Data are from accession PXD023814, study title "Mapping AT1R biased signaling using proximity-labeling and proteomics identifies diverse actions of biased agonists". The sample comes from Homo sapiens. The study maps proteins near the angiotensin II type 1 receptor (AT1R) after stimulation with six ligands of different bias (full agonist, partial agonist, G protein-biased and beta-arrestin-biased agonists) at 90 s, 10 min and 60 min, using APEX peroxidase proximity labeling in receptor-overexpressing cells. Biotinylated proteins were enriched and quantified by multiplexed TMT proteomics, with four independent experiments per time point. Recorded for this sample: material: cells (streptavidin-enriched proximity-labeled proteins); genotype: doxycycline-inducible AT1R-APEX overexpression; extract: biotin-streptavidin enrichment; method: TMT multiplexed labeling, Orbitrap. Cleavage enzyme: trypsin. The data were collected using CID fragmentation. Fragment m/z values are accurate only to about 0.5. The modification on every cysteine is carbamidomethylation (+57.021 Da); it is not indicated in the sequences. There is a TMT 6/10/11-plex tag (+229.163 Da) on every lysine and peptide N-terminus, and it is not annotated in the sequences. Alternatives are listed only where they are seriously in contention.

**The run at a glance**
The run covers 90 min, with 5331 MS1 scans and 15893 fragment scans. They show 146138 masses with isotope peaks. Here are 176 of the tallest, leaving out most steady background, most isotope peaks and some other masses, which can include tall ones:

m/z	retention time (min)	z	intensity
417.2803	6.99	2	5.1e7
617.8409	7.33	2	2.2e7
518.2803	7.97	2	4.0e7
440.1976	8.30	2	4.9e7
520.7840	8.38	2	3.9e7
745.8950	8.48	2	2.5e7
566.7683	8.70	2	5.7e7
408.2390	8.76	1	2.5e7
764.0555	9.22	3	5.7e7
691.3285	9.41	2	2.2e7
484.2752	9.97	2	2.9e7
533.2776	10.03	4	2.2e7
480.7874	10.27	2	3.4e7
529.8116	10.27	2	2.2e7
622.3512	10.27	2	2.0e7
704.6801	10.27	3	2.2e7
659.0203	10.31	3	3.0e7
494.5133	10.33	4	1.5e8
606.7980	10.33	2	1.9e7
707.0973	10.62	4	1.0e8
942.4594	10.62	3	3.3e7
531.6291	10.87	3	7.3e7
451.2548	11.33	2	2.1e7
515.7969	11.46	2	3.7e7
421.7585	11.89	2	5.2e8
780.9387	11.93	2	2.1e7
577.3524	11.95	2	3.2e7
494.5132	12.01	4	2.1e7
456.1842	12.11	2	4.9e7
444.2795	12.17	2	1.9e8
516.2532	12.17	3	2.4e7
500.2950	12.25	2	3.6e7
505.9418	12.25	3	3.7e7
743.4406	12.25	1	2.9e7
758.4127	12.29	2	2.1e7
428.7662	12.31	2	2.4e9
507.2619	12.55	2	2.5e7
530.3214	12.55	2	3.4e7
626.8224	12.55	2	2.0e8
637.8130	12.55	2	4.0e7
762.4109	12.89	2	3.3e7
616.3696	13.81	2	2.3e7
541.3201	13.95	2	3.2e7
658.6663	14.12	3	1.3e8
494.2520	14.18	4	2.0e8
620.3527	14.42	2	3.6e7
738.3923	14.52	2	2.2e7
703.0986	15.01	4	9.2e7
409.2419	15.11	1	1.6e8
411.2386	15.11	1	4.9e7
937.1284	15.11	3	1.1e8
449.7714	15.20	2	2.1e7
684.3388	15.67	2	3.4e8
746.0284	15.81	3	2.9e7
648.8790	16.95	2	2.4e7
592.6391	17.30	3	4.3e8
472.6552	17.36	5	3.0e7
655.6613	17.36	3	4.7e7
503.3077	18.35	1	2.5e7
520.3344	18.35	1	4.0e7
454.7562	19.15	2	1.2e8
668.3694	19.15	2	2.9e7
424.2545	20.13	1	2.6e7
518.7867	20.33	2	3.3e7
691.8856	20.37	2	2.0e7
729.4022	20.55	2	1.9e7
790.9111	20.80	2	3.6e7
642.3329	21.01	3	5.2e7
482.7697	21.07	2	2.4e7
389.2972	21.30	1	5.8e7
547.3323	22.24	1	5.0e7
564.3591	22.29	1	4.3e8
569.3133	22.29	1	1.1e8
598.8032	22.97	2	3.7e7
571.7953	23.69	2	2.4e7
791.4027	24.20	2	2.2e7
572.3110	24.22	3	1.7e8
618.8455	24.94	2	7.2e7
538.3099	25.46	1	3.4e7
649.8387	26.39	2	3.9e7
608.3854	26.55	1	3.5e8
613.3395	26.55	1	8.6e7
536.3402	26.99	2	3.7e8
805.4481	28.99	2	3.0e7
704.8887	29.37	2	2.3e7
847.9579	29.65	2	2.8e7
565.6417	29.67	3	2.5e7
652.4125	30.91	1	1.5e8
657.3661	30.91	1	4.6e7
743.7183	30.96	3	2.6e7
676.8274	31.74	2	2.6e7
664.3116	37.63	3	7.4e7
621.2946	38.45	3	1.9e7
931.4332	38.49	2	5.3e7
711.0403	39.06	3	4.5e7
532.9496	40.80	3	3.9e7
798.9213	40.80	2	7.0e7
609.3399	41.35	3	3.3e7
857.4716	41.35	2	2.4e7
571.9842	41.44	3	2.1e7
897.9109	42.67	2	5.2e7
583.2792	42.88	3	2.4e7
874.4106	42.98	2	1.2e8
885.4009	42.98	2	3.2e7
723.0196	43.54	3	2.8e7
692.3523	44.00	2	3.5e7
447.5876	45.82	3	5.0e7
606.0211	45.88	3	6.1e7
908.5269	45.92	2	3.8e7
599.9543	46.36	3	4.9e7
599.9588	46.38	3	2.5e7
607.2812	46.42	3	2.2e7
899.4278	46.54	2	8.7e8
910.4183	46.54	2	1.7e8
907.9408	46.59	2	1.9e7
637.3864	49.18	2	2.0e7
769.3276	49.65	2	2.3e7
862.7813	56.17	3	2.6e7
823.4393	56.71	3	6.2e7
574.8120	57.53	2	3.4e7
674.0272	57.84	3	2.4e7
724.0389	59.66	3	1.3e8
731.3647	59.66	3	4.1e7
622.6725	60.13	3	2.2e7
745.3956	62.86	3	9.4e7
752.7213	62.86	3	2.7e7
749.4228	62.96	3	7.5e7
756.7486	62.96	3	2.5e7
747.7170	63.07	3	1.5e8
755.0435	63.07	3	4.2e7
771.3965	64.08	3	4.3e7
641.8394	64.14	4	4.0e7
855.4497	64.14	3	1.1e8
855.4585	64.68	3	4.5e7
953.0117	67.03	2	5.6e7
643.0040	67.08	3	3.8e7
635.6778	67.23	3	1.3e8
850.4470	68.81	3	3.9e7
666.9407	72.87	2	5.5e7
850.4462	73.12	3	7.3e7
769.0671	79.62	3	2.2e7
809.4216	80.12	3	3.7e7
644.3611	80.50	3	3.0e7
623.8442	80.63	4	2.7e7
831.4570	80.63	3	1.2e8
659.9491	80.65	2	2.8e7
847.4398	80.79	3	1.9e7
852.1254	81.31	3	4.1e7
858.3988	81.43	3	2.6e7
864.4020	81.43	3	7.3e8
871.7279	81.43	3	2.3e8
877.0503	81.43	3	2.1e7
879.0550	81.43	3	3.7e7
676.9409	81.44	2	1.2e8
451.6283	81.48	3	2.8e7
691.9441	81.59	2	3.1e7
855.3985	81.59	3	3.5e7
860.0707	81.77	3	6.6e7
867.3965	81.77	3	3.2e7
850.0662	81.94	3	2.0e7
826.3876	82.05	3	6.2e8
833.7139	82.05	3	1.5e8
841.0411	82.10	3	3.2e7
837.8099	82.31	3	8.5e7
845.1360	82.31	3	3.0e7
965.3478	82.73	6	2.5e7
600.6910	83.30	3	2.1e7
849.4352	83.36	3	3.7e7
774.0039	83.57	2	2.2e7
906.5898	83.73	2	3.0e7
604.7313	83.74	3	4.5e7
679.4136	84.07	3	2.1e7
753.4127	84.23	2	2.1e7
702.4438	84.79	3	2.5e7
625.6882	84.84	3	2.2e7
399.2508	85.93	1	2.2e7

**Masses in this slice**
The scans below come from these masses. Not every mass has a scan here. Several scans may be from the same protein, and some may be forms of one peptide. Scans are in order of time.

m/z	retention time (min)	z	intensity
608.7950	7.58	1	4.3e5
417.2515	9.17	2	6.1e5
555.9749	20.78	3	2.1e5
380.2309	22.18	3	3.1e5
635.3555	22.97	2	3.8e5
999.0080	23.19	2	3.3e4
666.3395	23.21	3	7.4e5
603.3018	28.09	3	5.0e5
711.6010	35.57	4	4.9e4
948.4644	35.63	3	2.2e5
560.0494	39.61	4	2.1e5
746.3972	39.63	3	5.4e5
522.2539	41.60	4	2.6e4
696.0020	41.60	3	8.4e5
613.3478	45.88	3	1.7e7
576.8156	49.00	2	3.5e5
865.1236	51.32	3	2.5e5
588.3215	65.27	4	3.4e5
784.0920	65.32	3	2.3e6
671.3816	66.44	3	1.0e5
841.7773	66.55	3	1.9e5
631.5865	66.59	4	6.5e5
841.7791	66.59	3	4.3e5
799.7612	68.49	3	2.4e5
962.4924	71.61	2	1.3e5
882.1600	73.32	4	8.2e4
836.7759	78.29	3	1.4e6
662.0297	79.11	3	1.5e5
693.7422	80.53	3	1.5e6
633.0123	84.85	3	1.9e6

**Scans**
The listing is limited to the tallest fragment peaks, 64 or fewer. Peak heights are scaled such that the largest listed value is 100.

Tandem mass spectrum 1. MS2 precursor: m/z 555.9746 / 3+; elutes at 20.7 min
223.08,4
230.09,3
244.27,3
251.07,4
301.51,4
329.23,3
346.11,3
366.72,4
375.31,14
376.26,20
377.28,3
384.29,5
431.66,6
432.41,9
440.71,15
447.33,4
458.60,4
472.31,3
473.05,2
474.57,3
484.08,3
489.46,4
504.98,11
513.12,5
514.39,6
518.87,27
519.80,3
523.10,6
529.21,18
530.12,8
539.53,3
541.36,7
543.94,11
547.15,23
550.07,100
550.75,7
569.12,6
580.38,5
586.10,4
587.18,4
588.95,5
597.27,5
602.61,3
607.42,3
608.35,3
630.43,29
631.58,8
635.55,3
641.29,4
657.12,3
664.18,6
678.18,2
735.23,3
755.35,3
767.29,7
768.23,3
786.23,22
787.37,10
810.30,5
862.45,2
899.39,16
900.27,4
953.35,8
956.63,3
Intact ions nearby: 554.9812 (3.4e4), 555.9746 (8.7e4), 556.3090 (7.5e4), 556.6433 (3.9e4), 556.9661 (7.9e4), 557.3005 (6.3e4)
Marked peaks: 472.31 is y4, 529.21 is y5, 767.29 is y7, 384.29 is y7^2+, 440.71 is y8^2+, 504.98 is y9^2+, 329.23 is b1, 786.23 is b5, 899.39 is b6, 518.87 is b7^2+, 641.29 is b10^2+, 375.31 is y7-H2O^2+, 550.07 is parent-H2O^3+, 530.12 is y5 13C, 787.37 is b5 13C, 900.27 is b6 13C
First choice: VQ[Deamidated]QAELHTGSLPR, likely, 65%; or VQQ[Deamidated]AELHTGSLPR, unlikely, 30%
The peaks do not settle the modification site.

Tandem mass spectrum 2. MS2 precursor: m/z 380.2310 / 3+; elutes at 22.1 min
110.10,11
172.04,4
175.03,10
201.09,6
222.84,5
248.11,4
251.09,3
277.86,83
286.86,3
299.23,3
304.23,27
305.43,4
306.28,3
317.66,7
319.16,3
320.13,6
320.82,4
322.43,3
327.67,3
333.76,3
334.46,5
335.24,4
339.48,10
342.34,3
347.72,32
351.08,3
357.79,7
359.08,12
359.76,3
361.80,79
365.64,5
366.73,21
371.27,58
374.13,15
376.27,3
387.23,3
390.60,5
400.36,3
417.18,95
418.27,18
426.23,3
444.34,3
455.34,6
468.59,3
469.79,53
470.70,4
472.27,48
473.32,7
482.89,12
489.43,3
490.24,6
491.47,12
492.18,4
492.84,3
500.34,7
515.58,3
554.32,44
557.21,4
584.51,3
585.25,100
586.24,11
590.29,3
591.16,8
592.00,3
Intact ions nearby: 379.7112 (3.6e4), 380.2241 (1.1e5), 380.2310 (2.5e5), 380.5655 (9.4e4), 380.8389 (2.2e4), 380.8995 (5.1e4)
Marked peaks: 175.03 is y1, 304.23 is y2, 417.18 is y3, 554.32 is y4, 277.86 is y4^2+, 359.08 is b1, 472.27 is b2, 585.25 is b3, 361.80 is b4^2+, 482.89 is b6^2+, 374.13 is parent-H2O^3+, 110.10 is imm(H), 473.32 is b2 13C, 586.24 is b3 13C
First choice: ELLHLER, likely, 75%; or EILHLER, unlikely, 25%
The sequence fits with Ile and with Leu.

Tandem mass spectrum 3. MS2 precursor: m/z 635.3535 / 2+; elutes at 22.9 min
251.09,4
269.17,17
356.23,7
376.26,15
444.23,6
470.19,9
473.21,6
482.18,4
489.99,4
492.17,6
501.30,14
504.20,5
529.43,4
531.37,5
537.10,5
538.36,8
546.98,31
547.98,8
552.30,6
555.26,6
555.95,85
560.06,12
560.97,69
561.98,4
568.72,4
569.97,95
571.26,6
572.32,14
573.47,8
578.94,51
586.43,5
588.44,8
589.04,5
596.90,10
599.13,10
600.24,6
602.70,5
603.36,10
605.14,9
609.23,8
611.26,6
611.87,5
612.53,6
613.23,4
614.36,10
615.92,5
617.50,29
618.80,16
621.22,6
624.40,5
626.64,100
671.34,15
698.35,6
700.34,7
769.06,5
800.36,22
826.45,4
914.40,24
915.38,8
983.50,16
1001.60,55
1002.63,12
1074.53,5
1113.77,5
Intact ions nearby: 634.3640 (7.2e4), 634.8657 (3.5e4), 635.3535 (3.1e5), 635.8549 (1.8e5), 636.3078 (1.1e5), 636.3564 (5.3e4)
Marked peaks: 269.17 is y2, 356.23 is y3, 470.19 is y4, 599.13 is y5, 698.35 is y6, 826.45 is y7, 444.23 is b2, 572.32 is b3, 671.34 is b4, 800.36 is b5, 914.40 is b6, 1001.60 is b7, 569.97 is b8^2+, 251.09 is y2-H2O, 555.26 is b3-NH3, 983.50 is b7-H2O, 626.64 is parent-H2O^2+, 915.38 is b6 13C, 1002.63 is b7 13C
First choice: TIQVENSHL, confident, 99%

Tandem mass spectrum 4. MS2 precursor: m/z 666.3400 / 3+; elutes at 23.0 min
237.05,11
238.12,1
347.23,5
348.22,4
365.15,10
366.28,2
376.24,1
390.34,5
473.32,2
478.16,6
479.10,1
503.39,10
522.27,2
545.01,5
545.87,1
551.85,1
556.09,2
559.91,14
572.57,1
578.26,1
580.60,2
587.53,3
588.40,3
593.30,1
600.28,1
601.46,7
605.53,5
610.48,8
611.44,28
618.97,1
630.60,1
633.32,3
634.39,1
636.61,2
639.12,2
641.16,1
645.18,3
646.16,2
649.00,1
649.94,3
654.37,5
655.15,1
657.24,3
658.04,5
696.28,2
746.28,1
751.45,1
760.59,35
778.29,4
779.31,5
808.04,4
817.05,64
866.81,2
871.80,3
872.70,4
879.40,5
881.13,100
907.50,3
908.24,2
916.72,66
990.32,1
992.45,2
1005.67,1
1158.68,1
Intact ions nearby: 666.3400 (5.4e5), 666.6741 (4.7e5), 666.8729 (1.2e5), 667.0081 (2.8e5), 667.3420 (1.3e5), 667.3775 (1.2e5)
Marked peaks: 237.05 is y2, 365.15 is y3, 478.16 is y4, 778.29 is y7, 879.40 is y8, 992.45 is y9, 779.31 is b5, 390.34 is b5^2+, 503.39 is b7^2+, 559.91 is b8^2+, 610.48 is b9^2+, 696.28 is b11^2+, 760.59 is b12^2+, 817.05 is b13^2+, 881.13 is b14^2+, 916.72 is b15^2+, 645.18 is y6-H2O, 808.04 is b13-H2O^2+, 907.50 is b15-H2O^2+, 366.28 is y3 13C, 479.10 is y4 13C
First choice: IHNANPELTDGQIQAM[Oxidation], confident, 99%

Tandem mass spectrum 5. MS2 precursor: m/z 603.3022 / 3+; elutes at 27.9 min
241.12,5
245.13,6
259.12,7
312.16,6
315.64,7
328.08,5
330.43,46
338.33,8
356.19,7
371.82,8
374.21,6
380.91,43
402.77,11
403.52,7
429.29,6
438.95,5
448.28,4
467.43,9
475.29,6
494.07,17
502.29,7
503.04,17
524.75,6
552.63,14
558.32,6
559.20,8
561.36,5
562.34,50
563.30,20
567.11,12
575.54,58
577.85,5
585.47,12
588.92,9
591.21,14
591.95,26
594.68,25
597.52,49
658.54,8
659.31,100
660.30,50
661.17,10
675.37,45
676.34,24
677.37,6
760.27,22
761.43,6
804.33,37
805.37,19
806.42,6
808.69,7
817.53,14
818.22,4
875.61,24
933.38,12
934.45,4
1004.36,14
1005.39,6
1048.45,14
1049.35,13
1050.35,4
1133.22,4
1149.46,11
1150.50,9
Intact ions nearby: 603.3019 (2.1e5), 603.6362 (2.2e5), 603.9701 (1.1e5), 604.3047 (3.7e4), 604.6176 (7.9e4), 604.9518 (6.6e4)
Marked peaks: 312.16 is y2, 475.29 is y3, 659.31 is y5, 330.43 is y5^2+, 760.27 is y6, 380.91 is y6^2+, 1004.36 is y8, 503.04 is y8^2+, 567.11 is y9^2+, 448.28 is b2, 675.37 is b4, 804.33 is b5, 402.77 is b5^2+, 933.38 is b6, 467.43 is b6^2+, 1048.45 is b7, 524.75 is b7^2+, 1149.46 is b8, 575.54 is b8^2+, 817.53 is b12^2+, 562.34 is y4 or b3, 597.52 is parent-H2O^3+, 660.30 is y5 13C, 676.34 is b4 13C, 761.43 is y6 13C, 805.37 is b5 13C, 934.45 is b6 13C, 1005.39 is y8 13C, 1150.50 is b8 13C
First choice: FANIEEDTPSYHR, confident, 99%

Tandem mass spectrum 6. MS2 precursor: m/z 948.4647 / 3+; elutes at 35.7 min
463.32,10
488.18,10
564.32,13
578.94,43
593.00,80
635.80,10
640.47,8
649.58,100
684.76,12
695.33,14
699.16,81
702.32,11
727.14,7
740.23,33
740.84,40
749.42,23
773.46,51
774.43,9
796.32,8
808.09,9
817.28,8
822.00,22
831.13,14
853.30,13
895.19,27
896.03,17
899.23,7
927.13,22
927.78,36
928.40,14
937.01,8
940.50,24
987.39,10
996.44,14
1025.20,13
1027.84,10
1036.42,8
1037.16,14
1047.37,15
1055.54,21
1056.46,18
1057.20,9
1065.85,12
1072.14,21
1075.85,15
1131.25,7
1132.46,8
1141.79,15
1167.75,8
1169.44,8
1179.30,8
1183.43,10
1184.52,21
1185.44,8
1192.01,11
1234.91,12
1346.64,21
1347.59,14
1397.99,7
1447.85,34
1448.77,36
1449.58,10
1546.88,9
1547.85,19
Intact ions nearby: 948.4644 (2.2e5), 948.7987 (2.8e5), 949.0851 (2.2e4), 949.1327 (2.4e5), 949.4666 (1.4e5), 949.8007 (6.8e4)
Marked peaks: 463.32 is y2, 564.32 is y3, 695.33 is y4, 796.32 is y5, 940.50 is y7, 1055.54 is y8, 1346.64 is y10, 1447.85 is y11, 1546.88 is y12, 899.23 is y14^2+, 927.78 is y15^2+, 1036.42 is y17^2+, 488.18 is b2, 773.46 is b5, 1047.37 is b8, 1184.52 is b9, 593.00 is b9^2+, 649.58 is b10^2+, 699.16 is b11^2+, 749.42 is b12^2+, 831.13 is b13^2+, 895.19 is b14^2+, 996.44 is b16^2+, 1169.44 is y20-H2O^2+, 774.43 is b5 13C, 1185.44 is b9 13C, 1347.59 is y10 13C, 1448.77 is y11 13C
First choice: EELGDGCGHLVTYQDSGTMTSK, confident, 99%

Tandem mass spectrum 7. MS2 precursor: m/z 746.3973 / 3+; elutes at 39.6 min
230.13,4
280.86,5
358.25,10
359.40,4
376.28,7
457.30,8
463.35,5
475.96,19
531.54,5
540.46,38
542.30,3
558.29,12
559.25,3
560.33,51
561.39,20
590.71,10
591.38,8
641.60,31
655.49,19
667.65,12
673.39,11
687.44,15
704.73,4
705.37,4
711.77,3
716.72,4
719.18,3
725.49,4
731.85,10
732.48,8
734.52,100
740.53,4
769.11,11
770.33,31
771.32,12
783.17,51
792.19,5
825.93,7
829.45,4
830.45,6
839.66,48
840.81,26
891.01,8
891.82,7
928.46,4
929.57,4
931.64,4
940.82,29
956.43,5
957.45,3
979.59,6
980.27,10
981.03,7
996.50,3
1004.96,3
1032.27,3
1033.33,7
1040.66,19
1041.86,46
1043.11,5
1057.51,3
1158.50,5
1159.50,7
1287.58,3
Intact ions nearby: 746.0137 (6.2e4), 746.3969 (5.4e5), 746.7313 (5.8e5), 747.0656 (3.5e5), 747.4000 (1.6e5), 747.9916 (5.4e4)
Marked peaks: 376.28 is y1, 463.35 is y2, 560.33 is y3, 673.39 is y4, 829.45 is y6, 1057.51 is y8, 641.60 is y10^2+, 734.52 is y12^2+, 891.01 is y15^2+, 940.82 is y16^2+, 358.25 is b1, 457.30 is b2, 558.29 is b3, 770.33 is b5, 956.43 is b7, 590.71 is b9^2+, 704.73 is b11^2+, 783.17 is b13^2+, 839.66 is b14^2+, 542.30 is y3-H2O, 1040.66 is y8-NH3, 830.45 is b14-H2O^2+, 359.40 is b1 13C, 559.25 is b3 13C, 561.39 is y3 13C, 771.32 is b5 13C, 957.45 is b7 13C
First choice: QVTPDGESDEVGVIPSK with a sodium ion in place of a proton (+21.982 Da); the site is not settled, probable, 90%

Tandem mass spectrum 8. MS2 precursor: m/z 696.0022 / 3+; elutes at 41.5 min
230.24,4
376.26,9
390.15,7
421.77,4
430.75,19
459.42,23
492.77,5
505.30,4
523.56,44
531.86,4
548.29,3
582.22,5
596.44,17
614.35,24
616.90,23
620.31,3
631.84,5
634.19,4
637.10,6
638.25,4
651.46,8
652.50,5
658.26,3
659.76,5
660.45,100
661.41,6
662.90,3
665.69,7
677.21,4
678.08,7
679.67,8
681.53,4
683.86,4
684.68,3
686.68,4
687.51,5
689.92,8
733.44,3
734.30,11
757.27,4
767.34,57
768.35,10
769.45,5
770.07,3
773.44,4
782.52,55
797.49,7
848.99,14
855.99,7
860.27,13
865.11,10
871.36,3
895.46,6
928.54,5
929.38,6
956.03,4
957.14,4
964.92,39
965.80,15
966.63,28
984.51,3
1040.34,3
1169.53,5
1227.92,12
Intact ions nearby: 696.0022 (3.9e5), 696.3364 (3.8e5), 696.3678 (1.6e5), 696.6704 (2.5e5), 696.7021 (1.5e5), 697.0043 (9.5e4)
Marked peaks: 376.26 is y1, 523.56 is y2, 895.46 is y6, 631.84 is y9^2+, 660.45 is y10^2+, 848.99 is y13^2+, 390.15 is b1, 596.44 is b8^2+, 681.53 is b10^2+, 855.99 is b13^2+, 620.31 is y3-H2O, 767.34 is b4 or y12^2+, 782.52 is y5 or b12^2+
First choice: CYVDGSEEIGSDFK with a sodium ion in place of a proton (+21.982 Da); the site is not settled, probable, 90%

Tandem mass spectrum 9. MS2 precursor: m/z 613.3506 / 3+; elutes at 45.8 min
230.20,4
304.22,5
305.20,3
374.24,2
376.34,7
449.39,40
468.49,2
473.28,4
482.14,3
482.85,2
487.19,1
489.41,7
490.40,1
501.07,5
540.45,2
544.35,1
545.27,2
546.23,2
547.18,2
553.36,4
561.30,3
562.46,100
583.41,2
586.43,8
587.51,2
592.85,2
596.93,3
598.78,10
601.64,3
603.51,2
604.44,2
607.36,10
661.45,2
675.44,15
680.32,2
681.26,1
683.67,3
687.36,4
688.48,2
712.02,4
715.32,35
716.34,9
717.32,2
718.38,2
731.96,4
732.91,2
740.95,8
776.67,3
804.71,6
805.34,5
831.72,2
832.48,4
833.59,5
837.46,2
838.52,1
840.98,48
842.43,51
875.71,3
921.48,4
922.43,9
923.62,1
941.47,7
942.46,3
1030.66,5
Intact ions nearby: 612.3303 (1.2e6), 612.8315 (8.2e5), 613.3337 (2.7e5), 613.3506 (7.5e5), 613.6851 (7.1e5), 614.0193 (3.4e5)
Marked peaks: nothing assigned
First choice: none found

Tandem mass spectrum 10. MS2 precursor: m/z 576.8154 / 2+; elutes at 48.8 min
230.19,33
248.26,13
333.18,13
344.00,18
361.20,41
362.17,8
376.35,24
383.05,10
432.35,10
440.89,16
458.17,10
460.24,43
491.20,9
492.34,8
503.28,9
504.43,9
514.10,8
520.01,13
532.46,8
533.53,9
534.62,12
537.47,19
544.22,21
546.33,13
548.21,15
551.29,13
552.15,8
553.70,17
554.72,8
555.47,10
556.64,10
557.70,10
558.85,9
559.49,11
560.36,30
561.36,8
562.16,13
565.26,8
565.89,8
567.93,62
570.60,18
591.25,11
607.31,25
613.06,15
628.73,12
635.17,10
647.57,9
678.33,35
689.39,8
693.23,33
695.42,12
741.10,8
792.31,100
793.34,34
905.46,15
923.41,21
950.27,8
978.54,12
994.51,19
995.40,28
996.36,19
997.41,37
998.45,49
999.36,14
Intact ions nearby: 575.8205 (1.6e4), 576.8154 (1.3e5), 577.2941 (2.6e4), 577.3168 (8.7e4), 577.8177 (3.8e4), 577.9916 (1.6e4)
Marked peaks: 546.33 is y4, 693.23 is y5, 792.31 is y6, 460.24 is b2, 607.31 is b3, 678.33 is b4, 978.54 is b6, 458.17 is y3-NH3, 333.18 is a1, 361.20 is y2 or b1, 567.93 is parent-H2O^2+, 793.34 is y6 13C
First choice: MVFANWR, confident, 98%

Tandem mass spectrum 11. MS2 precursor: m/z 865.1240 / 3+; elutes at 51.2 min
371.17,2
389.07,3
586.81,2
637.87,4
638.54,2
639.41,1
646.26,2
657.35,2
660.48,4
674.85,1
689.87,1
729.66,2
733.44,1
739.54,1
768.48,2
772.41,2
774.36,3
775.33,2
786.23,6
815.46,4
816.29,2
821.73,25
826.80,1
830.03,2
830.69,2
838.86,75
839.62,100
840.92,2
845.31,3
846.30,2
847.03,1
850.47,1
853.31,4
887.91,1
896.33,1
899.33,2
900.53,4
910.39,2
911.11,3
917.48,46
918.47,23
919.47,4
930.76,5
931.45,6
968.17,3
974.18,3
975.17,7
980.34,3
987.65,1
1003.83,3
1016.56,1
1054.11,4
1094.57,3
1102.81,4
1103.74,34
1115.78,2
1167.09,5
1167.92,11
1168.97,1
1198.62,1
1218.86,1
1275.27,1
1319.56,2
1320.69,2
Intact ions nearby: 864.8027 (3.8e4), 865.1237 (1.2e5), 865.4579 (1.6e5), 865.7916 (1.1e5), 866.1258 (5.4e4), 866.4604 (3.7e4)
Marked peaks: 389.07 is y3, 917.48 is y9, 637.87 is y10^2+, 910.39 is y15^2+, 774.36 is b5, 838.86 is b11^2+, 1167.09 is b18^2+, 821.73 is b19^3+, 900.53 is y9-NH3, 830.03 is b11-H2O^2+, 775.33 is b5 13C, 918.47 is y9 13C
First choice: ITSENPDEGFKPSSGTVQEL, confident, 99%

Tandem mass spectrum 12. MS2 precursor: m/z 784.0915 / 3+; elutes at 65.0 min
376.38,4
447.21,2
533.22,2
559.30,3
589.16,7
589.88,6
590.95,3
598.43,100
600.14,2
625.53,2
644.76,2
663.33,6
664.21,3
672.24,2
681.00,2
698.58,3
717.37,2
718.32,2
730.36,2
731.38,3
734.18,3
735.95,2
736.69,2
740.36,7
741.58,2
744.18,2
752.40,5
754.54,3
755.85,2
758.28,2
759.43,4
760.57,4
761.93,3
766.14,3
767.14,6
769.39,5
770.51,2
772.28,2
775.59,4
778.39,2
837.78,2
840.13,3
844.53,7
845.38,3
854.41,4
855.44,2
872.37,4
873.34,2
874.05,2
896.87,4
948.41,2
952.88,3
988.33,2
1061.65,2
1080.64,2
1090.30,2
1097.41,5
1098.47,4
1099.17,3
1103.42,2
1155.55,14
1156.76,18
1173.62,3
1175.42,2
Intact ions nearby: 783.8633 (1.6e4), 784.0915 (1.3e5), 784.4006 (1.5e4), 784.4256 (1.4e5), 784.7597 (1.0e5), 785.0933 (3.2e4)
Marked peaks: 447.21 is y2, 663.33 is y4, 598.43 is y9^2+, 759.43 is b5, 1155.55 is b9, 664.21 is y4 13C
First choice: TVELSIPADPANLDSEAK plus a sodium ion in place of a proton (+21.982 Da), site not determined, probable, 90%

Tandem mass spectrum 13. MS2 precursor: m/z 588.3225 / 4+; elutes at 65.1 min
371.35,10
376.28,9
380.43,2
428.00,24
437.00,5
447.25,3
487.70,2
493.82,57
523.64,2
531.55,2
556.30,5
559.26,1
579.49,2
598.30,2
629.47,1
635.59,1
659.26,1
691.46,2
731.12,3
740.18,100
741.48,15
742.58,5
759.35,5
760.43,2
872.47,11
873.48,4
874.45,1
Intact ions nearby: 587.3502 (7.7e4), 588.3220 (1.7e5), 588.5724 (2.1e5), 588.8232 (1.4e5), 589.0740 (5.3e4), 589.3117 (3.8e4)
Marked peaks: 376.28 is y1, 447.25 is y2, 740.18 is y12^2+, 759.35 is b5, 872.47 is b6, 741.48 is b5-H2O, 742.58 is b5-H2O 13C, 760.43 is b5 13C, 873.48 is b6 13C
First choice: TVELSIPADPANLDSEAK and a sodium ion in place of a proton (+21.982 Da), position not fixed by the fragments, possible, 40%

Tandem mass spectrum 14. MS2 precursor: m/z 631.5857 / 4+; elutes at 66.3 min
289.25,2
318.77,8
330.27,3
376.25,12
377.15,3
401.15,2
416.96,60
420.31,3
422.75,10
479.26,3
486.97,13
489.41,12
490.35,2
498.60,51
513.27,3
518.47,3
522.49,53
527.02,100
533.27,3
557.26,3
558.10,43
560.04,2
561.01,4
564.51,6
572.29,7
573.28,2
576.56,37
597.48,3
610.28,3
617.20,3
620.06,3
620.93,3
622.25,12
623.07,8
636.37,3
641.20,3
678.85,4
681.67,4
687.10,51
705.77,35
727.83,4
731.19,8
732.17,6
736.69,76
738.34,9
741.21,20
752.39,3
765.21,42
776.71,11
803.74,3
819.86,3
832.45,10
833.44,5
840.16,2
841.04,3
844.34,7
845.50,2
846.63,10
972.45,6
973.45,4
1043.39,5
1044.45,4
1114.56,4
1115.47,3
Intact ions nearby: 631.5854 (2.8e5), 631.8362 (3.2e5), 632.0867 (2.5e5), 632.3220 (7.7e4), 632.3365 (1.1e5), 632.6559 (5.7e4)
Marked peaks: 376.25 is y1, 489.41 is y2, 636.37 is y3, 832.45 is y5, 416.96 is y5^2+, 527.02 is y7^2+, 576.56 is y8^2+, 705.77 is y10^2+, 741.21 is y11^2+, 776.71 is y12^2+, 731.19 is b5, 844.34 is b6, 422.75 is b6^2+, 972.45 is b7, 486.97 is b7^2+, 1043.39 is b8, 1114.56 is b9, 558.10 is b9^2+, 622.25 is b10^2+, 687.10 is b11^2+, 736.69 is b12^2+, 765.21 is b13^2+, 846.63 is b14^2+, 377.15 is y1 13C, 490.35 is y2 13C, 833.44 is y5 13C, 845.50 is b6 13C, 973.45 is b7 13C, 1044.45 is b8 13C, 1115.47 is b9 13C
First choice: DVDDGLQAAEEVGYPVM[Oxidation]IK, confident, 99%

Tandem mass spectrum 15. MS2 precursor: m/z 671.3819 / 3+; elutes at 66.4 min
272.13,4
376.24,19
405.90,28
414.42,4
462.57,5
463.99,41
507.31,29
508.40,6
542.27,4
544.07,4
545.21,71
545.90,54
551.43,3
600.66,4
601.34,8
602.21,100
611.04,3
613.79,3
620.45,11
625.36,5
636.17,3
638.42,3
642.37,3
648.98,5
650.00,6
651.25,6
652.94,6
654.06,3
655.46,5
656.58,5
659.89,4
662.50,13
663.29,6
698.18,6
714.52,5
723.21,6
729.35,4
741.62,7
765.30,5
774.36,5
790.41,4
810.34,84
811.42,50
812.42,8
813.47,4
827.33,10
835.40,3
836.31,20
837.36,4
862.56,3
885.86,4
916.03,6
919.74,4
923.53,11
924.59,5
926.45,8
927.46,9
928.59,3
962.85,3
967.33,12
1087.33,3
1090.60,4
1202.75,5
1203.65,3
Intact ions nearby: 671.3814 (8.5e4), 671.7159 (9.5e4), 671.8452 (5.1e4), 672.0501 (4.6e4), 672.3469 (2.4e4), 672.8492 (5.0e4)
Marked peaks: 810.34 is y7, 405.90 is y7^2+, 923.53 is y8, 650.00 is y11^2+, 827.33 is b5, 926.45 is b6, 463.99 is b6^2+, 545.21 is b7^2+, 1202.75 is b8, 602.21 is b8^2+, 811.42 is y7 13C, 924.59 is y8 13C, 1203.65 is b8 13C
First choice: CQPVLVYIPPQAELR, likely, 65%

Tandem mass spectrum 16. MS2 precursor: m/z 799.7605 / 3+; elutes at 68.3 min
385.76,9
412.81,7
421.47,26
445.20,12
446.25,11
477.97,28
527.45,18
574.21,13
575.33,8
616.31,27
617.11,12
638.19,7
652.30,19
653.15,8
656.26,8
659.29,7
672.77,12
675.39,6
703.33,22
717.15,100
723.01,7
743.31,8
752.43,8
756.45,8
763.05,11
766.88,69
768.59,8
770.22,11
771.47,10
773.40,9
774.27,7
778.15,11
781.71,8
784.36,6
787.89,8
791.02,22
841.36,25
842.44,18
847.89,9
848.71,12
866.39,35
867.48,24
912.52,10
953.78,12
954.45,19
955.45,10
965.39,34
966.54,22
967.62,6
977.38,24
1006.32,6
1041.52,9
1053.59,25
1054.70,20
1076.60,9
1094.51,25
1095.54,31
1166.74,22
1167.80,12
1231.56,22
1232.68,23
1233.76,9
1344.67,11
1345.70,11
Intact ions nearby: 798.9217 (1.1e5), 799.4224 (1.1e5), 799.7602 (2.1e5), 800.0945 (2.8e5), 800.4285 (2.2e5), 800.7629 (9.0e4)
Marked peaks: 445.20 is y5, 574.21 is y6, 703.33 is y7, 866.39 is y8, 965.39 is y9, 1094.51 is y10, 1231.56 is y11, 616.31 is y11^2+, 1344.67 is y12, 672.77 is y12^2+, 656.26 is b4, 841.36 is b6, 954.45 is b7, 1053.59 is b8, 1166.74 is b9, 652.30 is b10^2+, 717.15 is b11^2+, 766.88 is b12^2+, 847.89 is b13^2+, 912.52 is b14^2+, 1041.52 is b17^2+, 1076.60 is b18^2+, 752.43 is b5-H2O, 867.48 is y8 13C, 955.45 is b7 13C, 966.54 is y9 13C, 1054.70 is b8 13C, 1167.80 is b9 13C, 1345.70 is y12 13C
First choice: DTPLNAIVIHEVYEEGAAAR, confident, 99%

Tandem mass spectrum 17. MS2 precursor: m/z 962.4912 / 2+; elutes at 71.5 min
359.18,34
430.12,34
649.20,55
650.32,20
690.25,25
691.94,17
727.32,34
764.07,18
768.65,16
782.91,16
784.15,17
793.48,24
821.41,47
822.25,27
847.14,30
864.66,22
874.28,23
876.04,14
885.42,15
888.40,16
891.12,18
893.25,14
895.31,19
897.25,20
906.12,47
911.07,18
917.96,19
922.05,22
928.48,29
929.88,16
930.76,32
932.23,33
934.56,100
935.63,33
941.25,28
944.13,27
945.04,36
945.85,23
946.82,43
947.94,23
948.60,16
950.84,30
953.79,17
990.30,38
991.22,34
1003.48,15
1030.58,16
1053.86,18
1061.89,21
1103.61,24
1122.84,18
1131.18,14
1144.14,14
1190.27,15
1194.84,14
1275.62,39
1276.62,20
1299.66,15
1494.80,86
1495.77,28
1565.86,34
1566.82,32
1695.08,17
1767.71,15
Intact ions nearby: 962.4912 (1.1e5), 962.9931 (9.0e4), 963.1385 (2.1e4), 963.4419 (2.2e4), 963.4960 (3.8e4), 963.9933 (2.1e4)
Marked peaks: 649.20 is y5, 893.25 is y7, 990.30 is y8, 1103.61 is y9, 1494.80 is y12, 1565.86 is y13, 359.18 is b1, 430.12 is b2, 690.25 is b4, 821.41 is b5, 934.56 is b6, 1275.62 is b9, 793.48 is a5, 953.79 is parent-H2O^2+, 650.32 is y5 13C, 822.25 is b5 13C, 935.63 is b6 13C, 1276.62 is b9 13C, 1495.77 is y12 13C, 1566.82 is y13 13C
First choice: EAPYMLPEDVFVER, confident, 99%

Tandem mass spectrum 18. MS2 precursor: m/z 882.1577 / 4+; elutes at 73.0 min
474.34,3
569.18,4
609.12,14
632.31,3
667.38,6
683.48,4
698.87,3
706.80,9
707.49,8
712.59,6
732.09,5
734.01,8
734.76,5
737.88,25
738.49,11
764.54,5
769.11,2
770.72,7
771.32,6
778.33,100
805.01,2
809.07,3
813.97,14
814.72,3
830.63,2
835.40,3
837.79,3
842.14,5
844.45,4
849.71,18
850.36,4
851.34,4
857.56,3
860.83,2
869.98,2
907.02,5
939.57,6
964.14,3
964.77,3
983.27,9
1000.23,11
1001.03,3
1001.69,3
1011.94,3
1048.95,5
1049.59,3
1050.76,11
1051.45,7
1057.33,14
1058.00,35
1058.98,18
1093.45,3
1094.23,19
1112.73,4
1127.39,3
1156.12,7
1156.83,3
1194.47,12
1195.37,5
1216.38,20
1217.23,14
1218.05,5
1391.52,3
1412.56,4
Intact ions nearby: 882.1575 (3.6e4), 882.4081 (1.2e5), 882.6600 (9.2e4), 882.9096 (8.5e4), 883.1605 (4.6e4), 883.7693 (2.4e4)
Marked peaks: nothing assigned
First choice: unassigned

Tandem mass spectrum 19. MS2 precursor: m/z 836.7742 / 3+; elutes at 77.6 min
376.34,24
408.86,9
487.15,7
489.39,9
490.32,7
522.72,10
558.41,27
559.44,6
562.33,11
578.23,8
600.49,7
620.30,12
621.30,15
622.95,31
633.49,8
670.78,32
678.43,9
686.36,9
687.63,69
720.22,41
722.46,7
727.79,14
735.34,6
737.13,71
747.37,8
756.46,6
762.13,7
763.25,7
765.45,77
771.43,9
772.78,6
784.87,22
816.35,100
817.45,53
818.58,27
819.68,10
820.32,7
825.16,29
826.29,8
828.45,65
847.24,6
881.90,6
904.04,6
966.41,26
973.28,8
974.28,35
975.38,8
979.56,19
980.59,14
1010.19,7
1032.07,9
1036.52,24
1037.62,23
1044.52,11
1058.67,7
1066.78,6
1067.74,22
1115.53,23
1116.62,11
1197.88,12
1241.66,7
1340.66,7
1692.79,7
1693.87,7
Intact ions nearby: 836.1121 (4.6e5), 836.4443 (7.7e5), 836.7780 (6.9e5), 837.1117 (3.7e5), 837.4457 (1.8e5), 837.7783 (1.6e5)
Against scan 14, the neutral mass is about 15.01 Da lighter. Shared peaks include that scan's b9^2+, b12^2+, b13^2+, y1 and y2.
Marked peaks: 376.34 is y1, 489.39 is y2, 620.30 is y3, 816.35 is y5, 408.86 is y5^2+, 979.56 is y6, 1036.52 is y7, 973.28 is b7, 1044.52 is b8, 522.72 is b8^2+, 1115.53 is b9, 558.41 is b9^2+, 622.95 is b10^2+, 687.63 is b11^2+, 737.13 is b12^2+, 765.45 is b13^2+, 1692.79 is b14, 847.24 is b14^2+, 966.41 is y16-H2O^2+, 678.43 is b11-H2O^2+, 727.79 is b12-H2O^2+, 756.46 is b13-H2O^2+, 817.45 is y5 13C, 980.59 is y6 13C, 1116.62 is b9 13C, 1693.87 is b14 13C
First choice: DVDDGLQ[Deamidated]AAEEVGYPVMIK, probable, 90%

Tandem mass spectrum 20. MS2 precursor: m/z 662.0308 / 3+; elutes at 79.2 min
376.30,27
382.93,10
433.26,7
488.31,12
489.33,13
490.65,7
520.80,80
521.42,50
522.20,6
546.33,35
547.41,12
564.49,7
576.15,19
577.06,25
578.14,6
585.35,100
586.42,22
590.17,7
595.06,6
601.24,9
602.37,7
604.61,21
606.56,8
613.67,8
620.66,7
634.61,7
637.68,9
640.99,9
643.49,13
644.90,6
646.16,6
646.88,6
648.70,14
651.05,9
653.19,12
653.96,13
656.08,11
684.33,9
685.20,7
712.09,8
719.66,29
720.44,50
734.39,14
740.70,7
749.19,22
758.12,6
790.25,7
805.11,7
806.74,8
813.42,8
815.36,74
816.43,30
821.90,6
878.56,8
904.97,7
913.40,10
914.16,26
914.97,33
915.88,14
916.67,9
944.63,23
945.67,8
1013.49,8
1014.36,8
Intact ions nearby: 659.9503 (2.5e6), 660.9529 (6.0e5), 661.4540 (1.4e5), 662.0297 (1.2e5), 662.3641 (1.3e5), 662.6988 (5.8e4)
Marked peaks: 376.30 is y1, 433.26 is y2, 546.33 is y3, 520.80 is y7^2+, 585.35 is y8^2+, 749.19 is y11^2+, 813.42 is y12^2+, 488.31 is b2, 601.24 is b3, 815.36 is b5, 944.63 is b6, 656.08 is parent-H2O^3+, 547.41 is y3 13C, 816.43 is b5 13C, 945.67 is b6 13C
First choice: EELVDEPFLDLGK plus a sodium ion in place of a proton (+21.982 Da), site not determined, probable, 90%

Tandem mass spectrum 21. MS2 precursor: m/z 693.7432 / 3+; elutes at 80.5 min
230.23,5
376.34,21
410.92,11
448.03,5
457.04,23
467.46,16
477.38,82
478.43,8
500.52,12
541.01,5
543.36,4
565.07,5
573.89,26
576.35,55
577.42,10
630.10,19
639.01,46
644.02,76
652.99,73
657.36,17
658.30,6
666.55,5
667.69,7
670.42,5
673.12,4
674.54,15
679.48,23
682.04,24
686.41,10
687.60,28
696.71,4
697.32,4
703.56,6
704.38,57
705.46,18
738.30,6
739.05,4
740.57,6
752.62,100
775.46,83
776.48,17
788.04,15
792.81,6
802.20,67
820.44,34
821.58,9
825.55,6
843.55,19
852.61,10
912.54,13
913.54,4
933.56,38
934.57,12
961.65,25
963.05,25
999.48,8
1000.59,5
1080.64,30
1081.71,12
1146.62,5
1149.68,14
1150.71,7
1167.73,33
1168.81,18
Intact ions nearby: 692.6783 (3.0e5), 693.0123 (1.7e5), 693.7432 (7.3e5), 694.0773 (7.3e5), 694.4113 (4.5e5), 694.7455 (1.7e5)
Marked peaks: 376.34 is y1, 477.38 is y2, 576.35 is y3, 704.38 is y4, 775.46 is y5, 912.54 is y6, 457.04 is y6^2+, 999.48 is y7, 500.52 is y7^2+, 1146.62 is y8, 573.89 is y8^2+, 825.55 is y12^2+, 543.36 is b3, 657.36 is b4, 820.44 is b5, 410.92 is b5^2+, 933.56 is b6, 467.46 is b6^2+, 1080.64 is b7, 541.01 is b7^2+, 1167.73 is b8, 652.99 is b9^2+, 752.62 is b11^2+, 802.20 is b12^2+, 852.61 is b13^2+, 686.41 is y4-H2O, 1149.68 is b8-H2O, 644.02 is b9-H2O^2+, 679.48 is b10-H2O^2+, 843.55 is b13-H2O^2+, 478.43 is y2 13C, 577.42 is y3 13C, 658.30 is b4 13C, 705.46 is y4 13C, 776.48 is y5 13C, 821.58 is b5 13C, 913.54 is y6 13C, 934.57 is b6 13C, 1000.59 is y7 13C, 1081.71 is b7 13C, 1150.71 is b8-H2O 13C, 1168.81 is b8 13C
First choice: TVLNYIFSHAQVTK, confident, 99%

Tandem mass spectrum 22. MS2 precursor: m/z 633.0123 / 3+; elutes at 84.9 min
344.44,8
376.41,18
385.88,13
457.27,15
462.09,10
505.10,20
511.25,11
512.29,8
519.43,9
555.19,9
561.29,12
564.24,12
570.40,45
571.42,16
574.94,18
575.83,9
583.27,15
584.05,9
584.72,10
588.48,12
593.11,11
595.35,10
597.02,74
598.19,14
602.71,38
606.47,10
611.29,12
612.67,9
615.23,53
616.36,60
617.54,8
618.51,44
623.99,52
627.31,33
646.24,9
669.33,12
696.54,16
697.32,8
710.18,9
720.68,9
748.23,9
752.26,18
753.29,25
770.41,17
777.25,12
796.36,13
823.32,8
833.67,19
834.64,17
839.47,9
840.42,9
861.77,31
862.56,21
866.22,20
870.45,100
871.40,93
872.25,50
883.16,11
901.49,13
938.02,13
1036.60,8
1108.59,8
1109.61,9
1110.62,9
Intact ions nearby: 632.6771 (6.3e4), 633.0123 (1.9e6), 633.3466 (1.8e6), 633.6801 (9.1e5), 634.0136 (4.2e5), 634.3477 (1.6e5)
Marked peaks: nothing assigned
First choice: no reliable match

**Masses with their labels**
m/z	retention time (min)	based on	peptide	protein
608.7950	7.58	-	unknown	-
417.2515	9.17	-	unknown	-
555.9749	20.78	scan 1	VQ[Deamidated]QAELHTGSLPR (site uncertain)	ACACA
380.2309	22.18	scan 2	ELLHLER (I or L uncertain)	DGKH (or a close relative)
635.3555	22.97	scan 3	TIQVENSHL	ACACA
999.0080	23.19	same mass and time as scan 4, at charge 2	IHNANPELTDGQIQAM[Oxidation]	ACACA
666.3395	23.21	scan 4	IHNANPELTDGQIQAM[Oxidation]	ACACA
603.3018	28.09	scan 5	FANIEEDTPSYHR	EFR3B (or a close relative)
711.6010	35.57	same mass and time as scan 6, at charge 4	EELGDGCGHLVTYQDSGTMTSK	DCBLD1
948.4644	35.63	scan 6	EELGDGCGHLVTYQDSGTMTSK	DCBLD1
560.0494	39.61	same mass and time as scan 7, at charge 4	QVTPDGESDEVGVIPSK plus a sodium ion in place of a proton (+21.982 Da), site not determined	DLG1
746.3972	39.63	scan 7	QVTPDGESDEVGVIPSK, carrying a sodium ion in place of a proton (+21.982 Da) at an undetermined site	DLG1
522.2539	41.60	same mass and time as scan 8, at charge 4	CYVDGSEEIGSDFK, carrying a sodium ion in place of a proton (+21.982 Da) at an undetermined site	CXADR
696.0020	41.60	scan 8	CYVDGSEEIGSDFK with a sodium ion in place of a proton (+21.982 Da); the site is not settled	CXADR
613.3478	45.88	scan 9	unknown	-
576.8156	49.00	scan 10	MVFANWR	ACACA
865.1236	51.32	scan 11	ITSENPDEGFKPSSGTVQEL	ACACA (or a close relative)
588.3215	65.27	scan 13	TVELSIPADPANLDSEAK + a sodium ion in place of a proton (+21.982 Da) (site open) (only a guess)	ACACA, if the peptide is right
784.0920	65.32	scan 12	TVELSIPADPANLDSEAK + a sodium ion in place of a proton (+21.982 Da) (site open)	ACACA
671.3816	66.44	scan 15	CQPVLVYIPPQAELR (uncertain)	ACACA, if the peptide is right
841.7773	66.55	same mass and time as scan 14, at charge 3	DVDDGLQAAEEVGYPVM[Oxidation]IK	ACACA
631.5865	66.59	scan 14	DVDDGLQAAEEVGYPVM[Oxidation]IK	ACACA
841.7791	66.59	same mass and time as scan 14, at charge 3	DVDDGLQAAEEVGYPVM[Oxidation]IK	ACACA
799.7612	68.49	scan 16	DTPLNAIVIHEVYEEGAAAR	PATJ
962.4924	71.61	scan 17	EAPYMLPEDVFVER	EFR3B
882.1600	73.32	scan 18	unknown	-
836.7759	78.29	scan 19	DVDDGLQ[Deamidated]AAEEVGYPVMIK	ACACA
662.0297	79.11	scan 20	EELVDEPFLDLGK and a sodium ion in place of a proton (+21.982 Da), position not fixed by the fragments	PATJ
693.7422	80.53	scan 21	TVLNYIFSHAQVTK	ACACA
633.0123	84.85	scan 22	unknown	-

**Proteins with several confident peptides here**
- Scans 1, 3, 4, 10, 11, 12, 14, 19 and 21: 8 peptides of Acetyl-CoA carboxylase 1 (ACACA, Q13085). These scans cover residues 293-311, 510-529, 826-838, 1023-1036, 1838-1846, 1992-2009, 2041-2047 and 2232-2247 of its 2346 residues. 1 of the peptides could also come from a close relative. Scans 13 and 15 may belong here too.
- Scans 5 and 17: 2 peptides of Protein EFR3 homolog B (EFR3B, Q9Y2G0). These scans cover residues 125-137 and 626-639 of its 817 residues. 1 of the peptides could also come from a close relative.
- Scans 16 and 20: 2 peptides of InaD-like protein (PATJ, Q8NI35). These scans cover residues 823-835 and 1456-1475 of its 1801 residues.